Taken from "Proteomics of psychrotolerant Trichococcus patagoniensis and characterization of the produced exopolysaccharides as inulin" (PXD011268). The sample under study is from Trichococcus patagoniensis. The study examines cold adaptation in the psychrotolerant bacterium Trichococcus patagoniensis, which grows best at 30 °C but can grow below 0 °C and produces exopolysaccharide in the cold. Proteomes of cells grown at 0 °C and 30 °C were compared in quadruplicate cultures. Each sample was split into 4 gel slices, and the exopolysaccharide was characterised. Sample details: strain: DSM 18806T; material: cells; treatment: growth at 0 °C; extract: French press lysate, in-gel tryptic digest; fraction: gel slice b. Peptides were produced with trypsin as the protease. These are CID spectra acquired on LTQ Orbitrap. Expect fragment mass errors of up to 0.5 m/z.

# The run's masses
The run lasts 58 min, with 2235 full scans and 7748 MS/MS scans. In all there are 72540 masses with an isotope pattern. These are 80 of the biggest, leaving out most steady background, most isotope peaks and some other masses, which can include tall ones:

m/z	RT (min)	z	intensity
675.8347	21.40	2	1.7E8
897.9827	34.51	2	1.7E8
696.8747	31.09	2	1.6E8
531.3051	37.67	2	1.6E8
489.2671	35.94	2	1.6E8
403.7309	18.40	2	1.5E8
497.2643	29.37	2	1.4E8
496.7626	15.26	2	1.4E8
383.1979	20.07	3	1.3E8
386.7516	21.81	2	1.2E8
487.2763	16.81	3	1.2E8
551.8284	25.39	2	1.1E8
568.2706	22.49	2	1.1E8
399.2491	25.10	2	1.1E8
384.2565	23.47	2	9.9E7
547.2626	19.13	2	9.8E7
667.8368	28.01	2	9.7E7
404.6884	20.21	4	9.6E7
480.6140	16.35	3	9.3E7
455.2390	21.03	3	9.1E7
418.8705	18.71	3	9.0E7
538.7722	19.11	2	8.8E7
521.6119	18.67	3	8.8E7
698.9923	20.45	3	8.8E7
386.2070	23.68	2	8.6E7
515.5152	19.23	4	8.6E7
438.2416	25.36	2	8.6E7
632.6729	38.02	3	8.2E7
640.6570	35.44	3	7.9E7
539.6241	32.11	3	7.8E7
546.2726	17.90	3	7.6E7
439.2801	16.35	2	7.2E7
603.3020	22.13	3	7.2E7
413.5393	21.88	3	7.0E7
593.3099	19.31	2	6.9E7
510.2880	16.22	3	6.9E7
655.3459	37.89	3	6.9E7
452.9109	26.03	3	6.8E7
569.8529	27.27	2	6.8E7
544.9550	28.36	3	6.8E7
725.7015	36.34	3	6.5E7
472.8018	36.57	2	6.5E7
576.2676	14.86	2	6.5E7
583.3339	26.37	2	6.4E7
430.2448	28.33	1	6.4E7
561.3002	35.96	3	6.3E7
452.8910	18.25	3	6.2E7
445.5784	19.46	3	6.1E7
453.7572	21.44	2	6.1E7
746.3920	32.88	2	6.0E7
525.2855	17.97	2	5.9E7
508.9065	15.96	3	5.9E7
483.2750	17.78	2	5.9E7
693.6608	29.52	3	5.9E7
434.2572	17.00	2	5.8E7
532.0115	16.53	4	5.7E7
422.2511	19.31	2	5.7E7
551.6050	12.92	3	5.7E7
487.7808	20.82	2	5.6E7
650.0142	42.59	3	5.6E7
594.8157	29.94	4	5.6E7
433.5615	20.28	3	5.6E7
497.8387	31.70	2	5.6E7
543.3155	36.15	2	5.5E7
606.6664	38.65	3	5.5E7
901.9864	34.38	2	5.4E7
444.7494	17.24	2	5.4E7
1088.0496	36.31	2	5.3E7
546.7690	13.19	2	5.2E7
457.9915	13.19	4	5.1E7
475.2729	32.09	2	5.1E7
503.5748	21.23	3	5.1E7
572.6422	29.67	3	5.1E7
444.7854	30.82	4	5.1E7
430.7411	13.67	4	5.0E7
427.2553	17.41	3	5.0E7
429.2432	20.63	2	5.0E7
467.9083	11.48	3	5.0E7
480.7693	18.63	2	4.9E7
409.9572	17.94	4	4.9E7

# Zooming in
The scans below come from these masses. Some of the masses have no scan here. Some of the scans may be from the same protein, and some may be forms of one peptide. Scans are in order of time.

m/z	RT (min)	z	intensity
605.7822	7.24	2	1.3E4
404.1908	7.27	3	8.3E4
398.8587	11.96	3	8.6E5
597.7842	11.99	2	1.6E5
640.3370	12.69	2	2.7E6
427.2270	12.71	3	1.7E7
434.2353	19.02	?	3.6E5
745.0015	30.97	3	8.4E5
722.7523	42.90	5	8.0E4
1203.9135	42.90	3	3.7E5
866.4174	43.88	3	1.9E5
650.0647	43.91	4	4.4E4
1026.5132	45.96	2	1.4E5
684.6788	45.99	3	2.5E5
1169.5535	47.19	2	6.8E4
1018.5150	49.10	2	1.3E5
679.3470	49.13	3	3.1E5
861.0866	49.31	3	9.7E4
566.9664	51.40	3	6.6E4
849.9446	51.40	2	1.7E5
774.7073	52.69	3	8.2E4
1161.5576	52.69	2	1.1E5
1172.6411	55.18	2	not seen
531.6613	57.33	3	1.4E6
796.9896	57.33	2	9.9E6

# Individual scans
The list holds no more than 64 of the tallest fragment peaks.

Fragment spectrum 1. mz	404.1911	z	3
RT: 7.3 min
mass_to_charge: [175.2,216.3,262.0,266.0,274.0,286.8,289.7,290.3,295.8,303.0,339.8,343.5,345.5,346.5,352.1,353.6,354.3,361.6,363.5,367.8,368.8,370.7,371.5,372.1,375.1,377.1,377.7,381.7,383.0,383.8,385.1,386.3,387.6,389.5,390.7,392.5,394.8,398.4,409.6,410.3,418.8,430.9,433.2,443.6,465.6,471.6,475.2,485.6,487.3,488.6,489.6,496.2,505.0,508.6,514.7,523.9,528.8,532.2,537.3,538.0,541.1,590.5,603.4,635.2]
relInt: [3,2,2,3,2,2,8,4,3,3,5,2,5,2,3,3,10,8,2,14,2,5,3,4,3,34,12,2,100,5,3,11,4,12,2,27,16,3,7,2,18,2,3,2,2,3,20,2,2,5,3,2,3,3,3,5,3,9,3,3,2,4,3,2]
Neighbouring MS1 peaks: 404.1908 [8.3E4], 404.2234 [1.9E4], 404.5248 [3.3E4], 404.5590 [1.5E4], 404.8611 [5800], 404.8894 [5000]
Identified fragments:
| m/z | ion |
|---|---|
| 175.2 | y1 +R |
| 354.3 | y5^2 |
| 418.8 | y6^2 +E |
| 475.2 | y7^2 +L |
| 532.2 | y8^2 +N |
| 262.0 | b2 +M(+15.99)N |
| 375.1 | b3 +L |
Matches: {"M(+15.99)NLEEM(+15.99)KQR": "near certain, 99%"}

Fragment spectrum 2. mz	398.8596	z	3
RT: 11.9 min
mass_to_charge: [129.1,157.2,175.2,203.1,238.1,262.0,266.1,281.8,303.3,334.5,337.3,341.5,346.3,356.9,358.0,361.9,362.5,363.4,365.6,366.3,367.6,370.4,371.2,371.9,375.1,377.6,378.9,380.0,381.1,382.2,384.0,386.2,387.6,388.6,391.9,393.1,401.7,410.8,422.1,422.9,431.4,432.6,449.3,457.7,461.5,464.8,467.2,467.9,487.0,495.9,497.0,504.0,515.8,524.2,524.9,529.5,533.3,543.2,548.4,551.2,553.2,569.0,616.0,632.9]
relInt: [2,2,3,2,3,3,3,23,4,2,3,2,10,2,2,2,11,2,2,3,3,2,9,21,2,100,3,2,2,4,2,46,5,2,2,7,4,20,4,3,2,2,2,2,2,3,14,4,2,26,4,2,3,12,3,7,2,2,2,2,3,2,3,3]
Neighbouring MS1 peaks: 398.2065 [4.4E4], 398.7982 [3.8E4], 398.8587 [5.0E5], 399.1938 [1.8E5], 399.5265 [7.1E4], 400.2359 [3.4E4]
Relative to scan 1, the neutral mass is about 15.99 Da lighter. Shared peaks include that scan's b2, b3 and y1. Shifted by that mass, divided by the ion's charge: scan 1's y5^2 to 346.3, y6^2 to 410.8, y7^2 to 467.2, y8^2 to 524.2.
Identified fragments:
| m/z | ion |
|---|---|
| 175.2 | y1 +R |
| 303.3 | y2 +Q |
| 281.8 | y4^2 +MK |
| 346.3 | y5^2 +E |
| 410.8 | y6^2 +E |
| 467.2 | y7^2 +L |
| 524.2 | y8^2 +N |
| 262.0 | b2 +M(+15.99)N |
| 375.1 | b3 +L |
Matches: {"M(+15.99)NLEEMKQR": "near certain, 99%"}

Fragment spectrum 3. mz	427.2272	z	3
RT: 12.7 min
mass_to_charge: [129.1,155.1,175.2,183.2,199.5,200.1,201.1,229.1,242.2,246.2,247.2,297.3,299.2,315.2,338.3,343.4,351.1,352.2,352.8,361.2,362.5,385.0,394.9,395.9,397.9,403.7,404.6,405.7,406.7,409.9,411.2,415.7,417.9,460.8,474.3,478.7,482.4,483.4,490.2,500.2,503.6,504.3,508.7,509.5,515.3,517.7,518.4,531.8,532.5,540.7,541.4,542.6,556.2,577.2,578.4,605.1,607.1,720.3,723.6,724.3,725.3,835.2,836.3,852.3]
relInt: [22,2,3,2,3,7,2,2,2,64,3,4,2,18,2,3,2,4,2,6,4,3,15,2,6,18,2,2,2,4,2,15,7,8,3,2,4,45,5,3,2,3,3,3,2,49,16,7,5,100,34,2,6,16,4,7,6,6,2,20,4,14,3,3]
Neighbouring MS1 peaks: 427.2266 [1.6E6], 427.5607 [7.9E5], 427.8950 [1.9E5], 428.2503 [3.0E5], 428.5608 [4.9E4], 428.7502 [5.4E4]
Identified fragments:
| m/z | ion |
|---|---|
| 175.2 | y1 +R |
| 246.2 | y2 +A |
| 361.2 | y3 +D |
| 490.2 | y4 +E |
| 577.2 | y5 +S |
| 724.3 | y6 +F |
| 852.3 | y7 +K |
| 483.4 | y8^2 +I |
| 540.7 | y9^2 +D |
| 403.7 | y10^3 +K |
| 200.1 | b2 +AK |
| 315.2 | b3 +D |
| 352.2 | b6^2 +IKF |
| 517.7 | b9^2 +SED |
| 229.1 | y2-17 |
| 183.2 | b2-17 |
| 578.4 | y5+i |
| 725.3 | y6+i |
Matches: {"AKDIKFSEDAR": "near certain, 99%"}

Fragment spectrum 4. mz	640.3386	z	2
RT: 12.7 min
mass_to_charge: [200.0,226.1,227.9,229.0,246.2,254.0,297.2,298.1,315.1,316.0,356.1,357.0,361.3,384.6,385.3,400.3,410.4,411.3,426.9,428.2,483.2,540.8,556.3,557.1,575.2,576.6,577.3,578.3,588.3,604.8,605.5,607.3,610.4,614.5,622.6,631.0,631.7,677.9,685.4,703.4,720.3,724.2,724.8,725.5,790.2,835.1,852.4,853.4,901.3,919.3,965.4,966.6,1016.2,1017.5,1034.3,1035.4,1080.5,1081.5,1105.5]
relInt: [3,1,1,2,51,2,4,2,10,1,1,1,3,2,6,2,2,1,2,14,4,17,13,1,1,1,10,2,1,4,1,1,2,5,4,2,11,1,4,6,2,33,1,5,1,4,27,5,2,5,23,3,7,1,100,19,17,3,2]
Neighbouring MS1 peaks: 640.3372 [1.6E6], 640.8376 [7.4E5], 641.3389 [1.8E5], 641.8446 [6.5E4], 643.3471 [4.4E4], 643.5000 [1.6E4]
Same neutral mass as scan 3, at another charge and at about the same time. Recurring here: scan 3's b3, y2, y3, y5, y6, y7, y8^2 and y9^2.
Identified fragments:
| m/z | ion |
|---|---|
| 246.2 | y2 +AR |
| 361.3 | y3 +D |
| 577.3 | y5 +SE |
| 724.2 | y6 +F |
| 852.4 | y7 +K |
| 965.4 | y8 +I |
| 483.2 | y8^2 |
| 1080.5 | y9 +D |
| 540.8 | y9^2 |
| 604.8 | y10^2 +K |
| 200.0 | b2 +AK |
| 315.1 | b3 +D |
| 428.2 | b4 +I |
| 556.3 | b5 +K |
| 703.4 | b6 +F |
| 919.3 | b8 +SE |
| 1034.3 | b9 +D |
| 1105.5 | b10 +A |
| 297.2 | b3-18 |
| 685.4 | b6-18 |
| 400.3 | a4 |
| 557.1 | b5+i |
| 578.3 | y5+i |
| 853.4 | y7+i |
| 966.6 | y8+i |
| 1035.4 | b9+i |
| 1081.5 | y9+i |
Matches: {"AKDIKFSEDAR": "near certain, 99%"}

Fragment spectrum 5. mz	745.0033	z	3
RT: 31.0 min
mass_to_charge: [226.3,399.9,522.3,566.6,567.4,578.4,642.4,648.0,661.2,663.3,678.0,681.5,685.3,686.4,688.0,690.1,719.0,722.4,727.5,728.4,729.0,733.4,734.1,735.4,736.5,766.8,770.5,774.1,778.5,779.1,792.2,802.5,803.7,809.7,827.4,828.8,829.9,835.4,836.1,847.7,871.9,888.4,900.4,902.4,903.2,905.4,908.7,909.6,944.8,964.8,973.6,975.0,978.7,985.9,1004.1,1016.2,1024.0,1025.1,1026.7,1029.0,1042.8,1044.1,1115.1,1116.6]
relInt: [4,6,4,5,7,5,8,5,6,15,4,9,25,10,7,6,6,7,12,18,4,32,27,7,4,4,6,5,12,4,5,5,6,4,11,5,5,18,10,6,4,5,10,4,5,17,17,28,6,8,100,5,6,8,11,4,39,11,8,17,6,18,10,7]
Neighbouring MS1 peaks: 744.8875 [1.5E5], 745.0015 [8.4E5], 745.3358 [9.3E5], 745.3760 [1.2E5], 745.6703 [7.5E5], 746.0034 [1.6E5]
Identified fragments: none
Matches: unidentified

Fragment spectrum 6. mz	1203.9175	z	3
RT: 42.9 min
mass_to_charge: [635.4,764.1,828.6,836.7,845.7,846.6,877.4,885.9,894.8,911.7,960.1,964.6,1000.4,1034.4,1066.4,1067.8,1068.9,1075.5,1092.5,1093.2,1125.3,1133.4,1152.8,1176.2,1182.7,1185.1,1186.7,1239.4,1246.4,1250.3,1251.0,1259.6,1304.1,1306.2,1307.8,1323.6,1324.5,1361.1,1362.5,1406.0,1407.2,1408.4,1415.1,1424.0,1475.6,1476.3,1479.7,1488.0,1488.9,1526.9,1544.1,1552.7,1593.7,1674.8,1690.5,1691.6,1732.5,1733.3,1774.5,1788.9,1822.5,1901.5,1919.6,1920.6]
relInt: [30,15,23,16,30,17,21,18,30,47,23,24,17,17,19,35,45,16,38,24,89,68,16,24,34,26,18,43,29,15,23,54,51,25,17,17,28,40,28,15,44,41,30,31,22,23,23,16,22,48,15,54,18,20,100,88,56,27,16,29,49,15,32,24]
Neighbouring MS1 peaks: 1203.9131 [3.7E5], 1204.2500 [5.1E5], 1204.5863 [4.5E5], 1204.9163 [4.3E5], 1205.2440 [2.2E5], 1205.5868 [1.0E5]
Identified fragments:
| m/z | ion |
|---|---|
| 635.4 | y5 |
| 764.1 | y6 +E |
| 877.4 | y7 +I |
| 964.6 | y8 +S |
| 1092.5 | y9 +Q |
| 1593.7 | y14 |
| 911.7 | y16^2 +MP |
| 1067.8 | y19^2 +PSE |
| 1125.3 | y20^2 +N |
| 1182.7 | y21^2 +D |
| 1239.4 | y22^2 +I |
| 1304.1 | y23^2 +E |
| 1526.9 | y27^2 |
| 1133.4 | b10 |
| 1246.4 | b11 +I |
| 1475.6 | b13 +DN |
| 1788.9 | b16 +PSE |
| 894.8 | b16^2 |
| 1919.6 | b17 +M |
| 1066.4 | b19^2 +PD |
| 1152.8 | b21^2 +AT |
| 1259.6 | b23^2 +TI |
| 1323.6 | b24^2 +Q |
| 1424.0 | b26^2 +SI |
| 1488.0 | b27^2 +E |
| 1552.7 | b28^2 +E |
| 1732.5 | b31^2 +PYV |
| 1075.5 | y9-17 |
| 885.9 | b16-18^2 |
| 1093.2 | b20-18^2 |
| 1000.4 | b18-17^2 or b18-18^2 |
| 1251.0 | b23-17^2 or b23-18^2 |
| 1415.1 | b26-17^2 or b26-18^2 |
| 1920.6 | b17+i |
Matches: {"VNKTDGEFLEIDNPSEMPDATTIQSIEEPYVK": "near certain, 99%"}

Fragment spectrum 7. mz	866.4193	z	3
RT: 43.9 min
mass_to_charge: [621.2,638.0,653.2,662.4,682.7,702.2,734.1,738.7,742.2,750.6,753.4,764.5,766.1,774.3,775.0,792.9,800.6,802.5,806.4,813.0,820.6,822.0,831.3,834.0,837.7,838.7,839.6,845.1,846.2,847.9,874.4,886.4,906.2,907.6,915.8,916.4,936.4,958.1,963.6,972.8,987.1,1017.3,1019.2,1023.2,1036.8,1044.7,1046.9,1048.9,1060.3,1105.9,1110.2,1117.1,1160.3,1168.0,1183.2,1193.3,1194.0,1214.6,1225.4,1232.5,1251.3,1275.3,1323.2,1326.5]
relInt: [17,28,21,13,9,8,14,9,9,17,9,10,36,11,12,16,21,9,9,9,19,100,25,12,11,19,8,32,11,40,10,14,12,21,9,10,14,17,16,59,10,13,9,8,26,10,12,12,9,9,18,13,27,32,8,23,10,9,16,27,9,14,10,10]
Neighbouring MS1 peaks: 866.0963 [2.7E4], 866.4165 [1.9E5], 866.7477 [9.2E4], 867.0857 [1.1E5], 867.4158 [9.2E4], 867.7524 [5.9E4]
Identified fragments:
| m/z | ion |
|---|---|
| 653.2 | y5 |
| 766.1 | y6 +L |
| 936.4 | y8 +AV |
| 916.4 | b17^2 |
| 972.8 | b18^2 +L |
| 1036.8 | b19^2 +K |
| 1168.0 | b21^2 +M(+15.99)D |
| 1232.5 | b22^2 +E |
| 822.0 | b22^3 |
| 831.3 | b15^2 or a8 |
Matches: {"MKQVGSVEVPQEAFMAVLKM(+15.99)DED": "near certain, 98%"}

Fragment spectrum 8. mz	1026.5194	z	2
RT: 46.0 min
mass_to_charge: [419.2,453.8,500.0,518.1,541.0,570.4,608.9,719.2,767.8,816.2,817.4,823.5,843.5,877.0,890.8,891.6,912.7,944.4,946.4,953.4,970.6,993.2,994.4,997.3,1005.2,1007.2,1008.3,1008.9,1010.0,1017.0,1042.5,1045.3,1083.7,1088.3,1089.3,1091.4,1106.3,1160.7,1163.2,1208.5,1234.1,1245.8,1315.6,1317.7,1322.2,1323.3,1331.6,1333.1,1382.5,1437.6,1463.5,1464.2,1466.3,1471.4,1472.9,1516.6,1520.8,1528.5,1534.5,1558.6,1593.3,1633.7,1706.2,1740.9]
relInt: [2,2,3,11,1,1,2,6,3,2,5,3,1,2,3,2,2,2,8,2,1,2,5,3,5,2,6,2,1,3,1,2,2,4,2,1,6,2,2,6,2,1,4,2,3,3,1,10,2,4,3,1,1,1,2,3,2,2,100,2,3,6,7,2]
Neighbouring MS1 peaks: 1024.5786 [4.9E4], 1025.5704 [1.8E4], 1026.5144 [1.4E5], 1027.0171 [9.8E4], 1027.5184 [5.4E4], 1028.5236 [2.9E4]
Identified fragments:
| m/z | ion |
|---|---|
| 946.4 | y9 |
| 1208.5 | y11 +YV |
| 1437.6 | y13 +ND |
| 1534.5 | y14 +P |
| 767.8 | y14^2 |
| 1633.7 | y15 +V |
| 817.4 | y15^2 |
| 890.8 | y16^2 +M(+15.99) |
| 518.1 | b5 |
| 1106.3 | b10 |
| 1516.6 | y14-18 |
| 500.0 | b5-18 |
| 1088.3 | b10-18 |
| 1315.6 | b13-18 |
| 816.2 | a8 |
Matches: {"ASIM(+15.99)VPNDYVGAVMEIAQK": "near certain, 99%"}

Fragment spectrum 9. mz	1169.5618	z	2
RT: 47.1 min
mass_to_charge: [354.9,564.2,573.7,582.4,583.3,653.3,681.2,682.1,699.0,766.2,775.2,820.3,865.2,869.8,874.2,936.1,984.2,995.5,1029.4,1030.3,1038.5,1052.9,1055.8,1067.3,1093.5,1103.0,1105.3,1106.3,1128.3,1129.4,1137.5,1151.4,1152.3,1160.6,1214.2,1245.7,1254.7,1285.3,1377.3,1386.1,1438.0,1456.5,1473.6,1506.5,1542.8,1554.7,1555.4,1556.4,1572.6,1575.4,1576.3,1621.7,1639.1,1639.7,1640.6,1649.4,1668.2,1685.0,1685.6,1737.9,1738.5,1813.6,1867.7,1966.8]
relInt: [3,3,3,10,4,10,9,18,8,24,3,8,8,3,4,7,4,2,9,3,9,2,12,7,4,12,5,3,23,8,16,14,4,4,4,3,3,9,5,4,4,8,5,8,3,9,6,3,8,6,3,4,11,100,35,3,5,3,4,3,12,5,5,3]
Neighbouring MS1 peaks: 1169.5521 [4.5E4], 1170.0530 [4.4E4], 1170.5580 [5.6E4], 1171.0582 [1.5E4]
Relative to scan 7, the neutral mass is about 259.13 Da lighter. Shared peaks include that scan's y5, y6 and y8. Moved by the same mass, divided by the ion's charge: that scan's b21^2 to 1038.5 (b19^2 here), b22^2 to 1103.0 (b20^2 here).
Identified fragments:
| m/z | ion |
|---|---|
| 653.3 | y5 |
| 766.2 | y6 +L |
| 865.2 | y7 +V |
| 936.1 | y8 +A |
| 1067.3 | y9 +M |
| 1214.2 | y10 +F |
| 1285.3 | y11 +A |
| 1639.7 | y14 +PQE |
| 820.3 | y14^2 |
| 1738.5 | y15 +V |
| 869.8 | y15^2 |
| 1867.7 | y16 +E |
| 1966.8 | y17 +V |
| 1055.8 | y19^2 +GS |
| 1105.3 | y20^2 +V |
| 699.0 | b7 |
| 1473.6 | b14 |
| 1572.6 | b15 +V |
| 1685.6 | b16 +L |
| 1038.5 | b19^2 +KM(+15.99)D |
| 1103.0 | b20^2 +E |
| 1621.7 | y14-18 |
| 354.9 | b4-17 |
| 582.4 | b6-18 |
| 681.2 | b7-18 |
| 682.1 | b7-17 |
| 1456.5 | b14-17 |
| 1554.7 | b15-18 |
| 1029.4 | b19-18^2 |
| 1160.6 | p-18^2 |
| 1640.6 | y14+i |
Matches: {"QVGSVEVPQEAFMAVLKM(+15.99)DED": "near certain, 99%"}

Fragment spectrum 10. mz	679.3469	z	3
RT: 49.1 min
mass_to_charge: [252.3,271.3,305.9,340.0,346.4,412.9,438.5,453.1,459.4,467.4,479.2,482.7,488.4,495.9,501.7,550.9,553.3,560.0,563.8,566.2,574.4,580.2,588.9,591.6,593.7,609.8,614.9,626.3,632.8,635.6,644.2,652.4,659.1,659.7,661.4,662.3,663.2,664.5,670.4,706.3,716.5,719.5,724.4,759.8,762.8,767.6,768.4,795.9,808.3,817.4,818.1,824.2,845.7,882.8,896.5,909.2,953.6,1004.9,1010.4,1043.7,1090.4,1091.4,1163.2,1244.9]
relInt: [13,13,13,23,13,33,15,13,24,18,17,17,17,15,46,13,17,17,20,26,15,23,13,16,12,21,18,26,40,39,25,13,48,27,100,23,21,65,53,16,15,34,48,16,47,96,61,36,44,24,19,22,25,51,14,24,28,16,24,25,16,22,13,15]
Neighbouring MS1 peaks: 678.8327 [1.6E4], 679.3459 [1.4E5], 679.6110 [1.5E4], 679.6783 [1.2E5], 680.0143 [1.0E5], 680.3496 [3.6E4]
Against scan 8, this peptide measures about 16.01 Da lighter. The peaks in common include scan 8's y14^2 and y15^2. Shifted by that mass, divided by the ion's charge: scan 8's b10 to 1090.4, y16^2 to 882.8.
Identified fragments:
| m/z | ion |
|---|---|
| 346.4 | y3 +AQK |
| 459.4 | y4 +I |
| 767.6 | y14^2 |
| 817.4 | y15^2 +V |
| 882.8 | y16^2 +M |
| 1090.4 | b10 |
| 574.4 | b11^2 +G |
| 609.8 | b12^2 +A |
| 659.1 | b13^2 +V |
| 719.5 | y13^2 or y6 |
Matches: {"ASIMVPNDYVGAVMEIAQK": "near certain, 99%"}

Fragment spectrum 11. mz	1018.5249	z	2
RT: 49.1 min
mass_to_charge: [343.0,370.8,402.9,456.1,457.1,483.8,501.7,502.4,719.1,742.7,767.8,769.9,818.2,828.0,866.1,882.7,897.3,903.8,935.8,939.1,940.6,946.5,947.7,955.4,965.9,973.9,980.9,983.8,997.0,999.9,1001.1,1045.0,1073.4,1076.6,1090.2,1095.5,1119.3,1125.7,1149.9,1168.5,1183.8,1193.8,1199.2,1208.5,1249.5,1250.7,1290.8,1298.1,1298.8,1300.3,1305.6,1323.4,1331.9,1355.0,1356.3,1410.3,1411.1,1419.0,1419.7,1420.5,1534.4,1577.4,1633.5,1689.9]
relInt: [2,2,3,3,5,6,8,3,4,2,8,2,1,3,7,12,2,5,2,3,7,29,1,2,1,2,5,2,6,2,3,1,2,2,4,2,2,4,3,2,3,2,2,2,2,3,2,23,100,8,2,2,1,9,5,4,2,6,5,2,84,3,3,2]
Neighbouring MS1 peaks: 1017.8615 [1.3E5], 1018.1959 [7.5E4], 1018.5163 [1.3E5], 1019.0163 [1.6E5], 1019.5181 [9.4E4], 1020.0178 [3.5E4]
The same neutral mass as scan 10, at another charge and at about the same time. Shared peaks include that scan's b10, y14^2 and y16^2.
Identified fragments:
| m/z | ion |
|---|---|
| 719.1 | y6 |
| 818.2 | y7 +V |
| 946.5 | y9 +GA |
| 1323.4 | y12 +DYV |
| 1534.4 | y14 +PN |
| 767.8 | y14^2 |
| 1633.5 | y15 +V |
| 882.7 | y16^2 +M |
| 402.9 | b4 |
| 828.0 | b8 |
| 1090.2 | b10 +YV |
| 1577.4 | b15 |
| 483.8 | b5-18 |
| 1300.3 | b13-17 |
Matches: {"ASIMVPNDYVGAVMEIAQK": "near certain, 99%"}

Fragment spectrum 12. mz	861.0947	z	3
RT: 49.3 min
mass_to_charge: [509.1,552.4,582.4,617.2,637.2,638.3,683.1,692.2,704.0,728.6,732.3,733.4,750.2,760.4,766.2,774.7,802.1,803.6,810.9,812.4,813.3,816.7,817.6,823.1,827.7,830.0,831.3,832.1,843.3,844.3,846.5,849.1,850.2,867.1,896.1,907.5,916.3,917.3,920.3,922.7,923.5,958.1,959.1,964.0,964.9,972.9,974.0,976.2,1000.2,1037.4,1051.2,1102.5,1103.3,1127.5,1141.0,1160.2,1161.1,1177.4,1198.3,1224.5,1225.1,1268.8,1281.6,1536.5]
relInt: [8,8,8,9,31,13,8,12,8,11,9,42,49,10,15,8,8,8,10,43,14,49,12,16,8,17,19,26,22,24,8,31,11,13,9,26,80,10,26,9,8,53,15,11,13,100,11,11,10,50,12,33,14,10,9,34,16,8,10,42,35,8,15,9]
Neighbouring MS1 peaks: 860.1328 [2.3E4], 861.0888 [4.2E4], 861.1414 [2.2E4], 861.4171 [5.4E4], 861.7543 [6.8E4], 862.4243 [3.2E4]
Relative to scan 7, this peptide measures about 15.97 Da lighter. The peaks in common include scan 7's b17^2 and b18^2. Shifted by that mass, divided by the ion's charge: scan 7's b21^2 to 1160.2, b22^2 to 1224.5, b22^3 to 816.7, y5 to 637.2, y6 to 750.2.
Identified fragments:
| m/z | ion |
|---|---|
| 509.1 | y4 |
| 637.2 | y5 +K |
| 750.2 | y6 +L |
| 849.1 | y7 +V |
| 920.3 | y8 +A |
| 1051.2 | y9 +M |
| 1198.3 | y10 +F |
| 812.4 | y14^2 |
| 976.2 | y17^2 +VEV |
| 692.2 | b13^2 |
| 766.2 | b14^2 +F |
| 867.1 | b16^2 +MA |
| 916.3 | b17^2 +V |
| 972.9 | b18^2 +L |
| 1102.5 | b20^2 +KM |
| 1160.2 | b21^2 +D |
| 1224.5 | b22^2 +E |
| 816.7 | b22^3 |
| 683.1 | b13-18^2 |
| 907.5 | b17-18^2 |
| 964.0 | b18-18^2 |
| 1037.4 | b19^2 or b10-18 |
| 638.3 | y5+i |
| 850.2 | y7+i |
Matches: {"MKQVGSVEVPQEAFMAVLKMDED": "very likely, 90%"}

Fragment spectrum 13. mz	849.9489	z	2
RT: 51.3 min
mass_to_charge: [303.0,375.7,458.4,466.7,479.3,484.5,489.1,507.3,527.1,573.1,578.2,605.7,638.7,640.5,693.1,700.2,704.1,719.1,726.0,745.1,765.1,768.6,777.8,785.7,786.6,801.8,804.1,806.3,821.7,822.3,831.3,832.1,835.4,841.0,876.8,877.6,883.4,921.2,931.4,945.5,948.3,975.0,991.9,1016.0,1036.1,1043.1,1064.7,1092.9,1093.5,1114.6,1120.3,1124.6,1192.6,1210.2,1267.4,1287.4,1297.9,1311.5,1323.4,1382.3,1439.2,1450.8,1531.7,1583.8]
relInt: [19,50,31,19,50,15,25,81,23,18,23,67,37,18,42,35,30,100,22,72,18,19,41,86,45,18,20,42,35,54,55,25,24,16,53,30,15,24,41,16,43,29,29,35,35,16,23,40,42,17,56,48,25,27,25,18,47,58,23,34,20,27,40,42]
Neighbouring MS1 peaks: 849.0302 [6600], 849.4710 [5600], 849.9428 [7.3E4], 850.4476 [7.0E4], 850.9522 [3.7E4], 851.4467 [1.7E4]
Identified fragments:
| m/z | ion |
|---|---|
| 765.1 | y7 |
| 822.3 | y8 +G |
| 921.2 | y9 +V |
| 1093.5 | y11 +GD |
| 1192.6 | y12 +V |
| 1323.4 | y13 +M |
| 719.1 | y14^2 +L |
| 1583.8 | y15 +F |
| 507.3 | b4 |
| 1311.5 | b12 |
| 578.2 | a5 |
| 489.1 | y5 or b4-18 |
| 841.0 | p-18^2 |
Matches: {"DFLMVGDVGYLTAGIK": "near certain, 99%"}

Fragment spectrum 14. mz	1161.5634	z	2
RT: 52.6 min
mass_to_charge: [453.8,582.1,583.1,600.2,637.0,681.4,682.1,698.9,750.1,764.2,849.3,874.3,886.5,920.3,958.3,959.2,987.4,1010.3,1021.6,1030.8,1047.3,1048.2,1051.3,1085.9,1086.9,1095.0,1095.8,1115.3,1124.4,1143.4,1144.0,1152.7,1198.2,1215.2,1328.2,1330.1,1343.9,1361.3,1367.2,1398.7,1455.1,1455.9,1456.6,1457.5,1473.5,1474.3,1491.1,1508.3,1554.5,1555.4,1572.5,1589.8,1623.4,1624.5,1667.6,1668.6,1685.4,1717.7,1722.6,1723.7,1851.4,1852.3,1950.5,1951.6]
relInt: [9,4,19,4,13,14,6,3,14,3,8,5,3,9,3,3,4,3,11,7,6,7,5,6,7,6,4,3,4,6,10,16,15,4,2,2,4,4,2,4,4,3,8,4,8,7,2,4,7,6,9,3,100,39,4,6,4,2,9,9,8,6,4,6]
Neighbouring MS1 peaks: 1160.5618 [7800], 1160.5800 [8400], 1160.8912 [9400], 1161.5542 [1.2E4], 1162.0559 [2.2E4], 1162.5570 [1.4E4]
Compared with scan 9, this peptide measures about 16.00 Da lighter. Recurring here: that scan's b14 and b15. Moved by the same mass: scan 9's y5 to 637.0, y6 to 750.1, y7 to 849.3, y8 to 920.3, y9 to 1051.3.
Identified fragments:
| m/z | ion |
|---|---|
| 637.0 | y5 |
| 750.1 | y6 +L |
| 849.3 | y7 +V |
| 920.3 | y8 +A |
| 1051.3 | y9 +M |
| 1198.2 | y10 +F |
| 1623.4 | y14 |
| 1722.6 | y15 +V |
| 1851.4 | y16 +E |
| 1124.4 | b11 |
| 1473.5 | b14 +FMA |
| 1572.5 | b15 +V |
| 1508.3 | y13-18 |
| 453.8 | b5-17 |
| 582.1 | b6-18 |
| 583.1 | b6-17 |
| 681.4 | b7-18 |
| 682.1 | b7-17 |
| 1456.6 | b14-17 |
| 1554.5 | b15-18 |
| 1667.6 | b16-18 |
| 1668.6 | b16-17 |
| 1457.5 | b14-17+i |
| 1474.3 | b14+i |
| 1624.5 | y14+i |
| 1723.7 | y15+i |
| 1852.3 | y16+i |
Matches: {"QVGSVEVPQEAFMAVLKMDED": "near certain, 99%"}

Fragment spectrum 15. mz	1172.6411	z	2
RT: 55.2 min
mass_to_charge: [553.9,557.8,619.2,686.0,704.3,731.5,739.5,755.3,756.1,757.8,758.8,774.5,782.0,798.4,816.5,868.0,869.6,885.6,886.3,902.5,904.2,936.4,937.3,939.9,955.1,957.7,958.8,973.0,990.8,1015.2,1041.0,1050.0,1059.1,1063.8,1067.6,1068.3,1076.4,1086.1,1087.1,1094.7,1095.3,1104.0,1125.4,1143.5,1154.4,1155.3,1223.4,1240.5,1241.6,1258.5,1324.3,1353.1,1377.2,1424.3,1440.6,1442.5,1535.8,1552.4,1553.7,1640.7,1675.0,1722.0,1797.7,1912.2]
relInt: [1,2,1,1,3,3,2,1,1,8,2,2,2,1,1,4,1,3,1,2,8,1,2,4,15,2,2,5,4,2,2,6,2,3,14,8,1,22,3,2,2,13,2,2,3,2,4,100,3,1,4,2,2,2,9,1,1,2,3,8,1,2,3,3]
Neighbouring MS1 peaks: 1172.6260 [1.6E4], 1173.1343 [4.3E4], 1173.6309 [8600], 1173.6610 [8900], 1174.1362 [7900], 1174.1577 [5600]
Identified fragments:
| m/z | ion |
|---|---|
| 1240.5 | y11 |
| 1440.6 | y13 +SI |
| 1640.7 | y15 +SL |
| 704.3 | b6 |
| 904.2 | b8 +SL |
| 1797.7 | b16 |
| 1125.4 | y10-18 |
| 886.3 | b8-18 |
| 1241.6 | y11+i |
Matches: {"TVDLFQSLSIPQLQNLDGLSR": "near certain, 99%"}

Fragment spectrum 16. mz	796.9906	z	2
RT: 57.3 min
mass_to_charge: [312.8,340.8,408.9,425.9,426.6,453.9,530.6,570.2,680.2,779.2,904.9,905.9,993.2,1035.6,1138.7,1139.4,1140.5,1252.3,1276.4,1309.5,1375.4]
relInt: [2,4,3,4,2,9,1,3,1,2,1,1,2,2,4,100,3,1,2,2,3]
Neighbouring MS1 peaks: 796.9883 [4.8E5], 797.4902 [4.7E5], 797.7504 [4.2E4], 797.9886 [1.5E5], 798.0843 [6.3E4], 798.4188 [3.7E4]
Identified fragments:
| m/z | ion |
|---|---|
| 1139.4 | y10 |
| 570.2 | y10^2 |
| 1309.5 | y12 +GI |
| 340.8 | b4 |
| 453.9 | b5 +I |
| 680.2 | b7 +PE |
| 1035.6 | b10 +LLE |
| 1276.4 | b12 +QI |
| 1375.4 | b13 +V |
| 425.9 | a5 |
| 1140.5 | y10+i |
Matches: {"IGLGIPELLEQIVAK": "near certain, 99%"}

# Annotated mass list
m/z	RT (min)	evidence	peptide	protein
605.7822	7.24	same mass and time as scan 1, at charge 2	M(+15.99)NLEEM(+15.99)KQR	lepA
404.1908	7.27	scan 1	M(+15.99)NLEEM(+15.99)KQR	lepA
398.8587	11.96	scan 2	M(+15.99)NLEEMKQR	lepA
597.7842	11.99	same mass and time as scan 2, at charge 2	M(+15.99)NLEEMKQR	lepA
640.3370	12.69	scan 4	AKDIKFSEDAR	groEL
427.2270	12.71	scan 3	AKDIKFSEDAR	groEL
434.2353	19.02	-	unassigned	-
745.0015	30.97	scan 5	unassigned	-
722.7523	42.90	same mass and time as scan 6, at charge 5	VNKTDGEFLEIDNPSEMPDATTIQSIEEPYVK	lepA
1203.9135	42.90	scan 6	VNKTDGEFLEIDNPSEMPDATTIQSIEEPYVK	lepA
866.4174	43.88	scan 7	MKQVGSVEVPQEAFMAVLKM(+15.99)DED	lepA
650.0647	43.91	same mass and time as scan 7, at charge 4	MKQVGSVEVPQEAFMAVLKM(+15.99)DED	lepA
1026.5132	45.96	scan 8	ASIM(+15.99)VPNDYVGAVMEIAQK	lepA
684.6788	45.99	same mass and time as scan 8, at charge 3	ASIM(+15.99)VPNDYVGAVMEIAQK	lepA
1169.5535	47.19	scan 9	QVGSVEVPQEAFMAVLKM(+15.99)DED	lepA
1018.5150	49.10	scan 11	ASIMVPNDYVGAVMEIAQK	lepA
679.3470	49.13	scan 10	ASIMVPNDYVGAVMEIAQK	lepA
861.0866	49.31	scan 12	MKQVGSVEVPQEAFMAVLKMDED	lepA
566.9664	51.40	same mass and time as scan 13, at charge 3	DFLMVGDVGYLTAGIK	lepA
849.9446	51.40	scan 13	DFLMVGDVGYLTAGIK	lepA
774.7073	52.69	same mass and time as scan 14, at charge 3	QVGSVEVPQEAFMAVLKMDED	lepA
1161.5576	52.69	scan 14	QVGSVEVPQEAFMAVLKMDED	lepA
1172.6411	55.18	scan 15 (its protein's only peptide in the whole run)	TVDLFQSLSIPQLQNLDGLSR	Exopolyphosphatase/guanosine-5'-triphosphate, 3'-diphosphate pyrophosphatase (A0A2T5IBN7) (rests on one peptide)
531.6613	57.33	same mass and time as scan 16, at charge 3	IGLGIPELLEQIVAK	lepA
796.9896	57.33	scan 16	IGLGIPELLEQIVAK	lepA

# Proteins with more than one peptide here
- Scans 1, 2, 6, 7, 8, 9, 10, 11, 12, 13, 14 and 16: 7 peptides of Elongation factor 4 (lepA, A0A2T5ILN8). These scans cover residues 1-9, 174-188, 257-272, 383-433 and 585-607 of its 607 residues.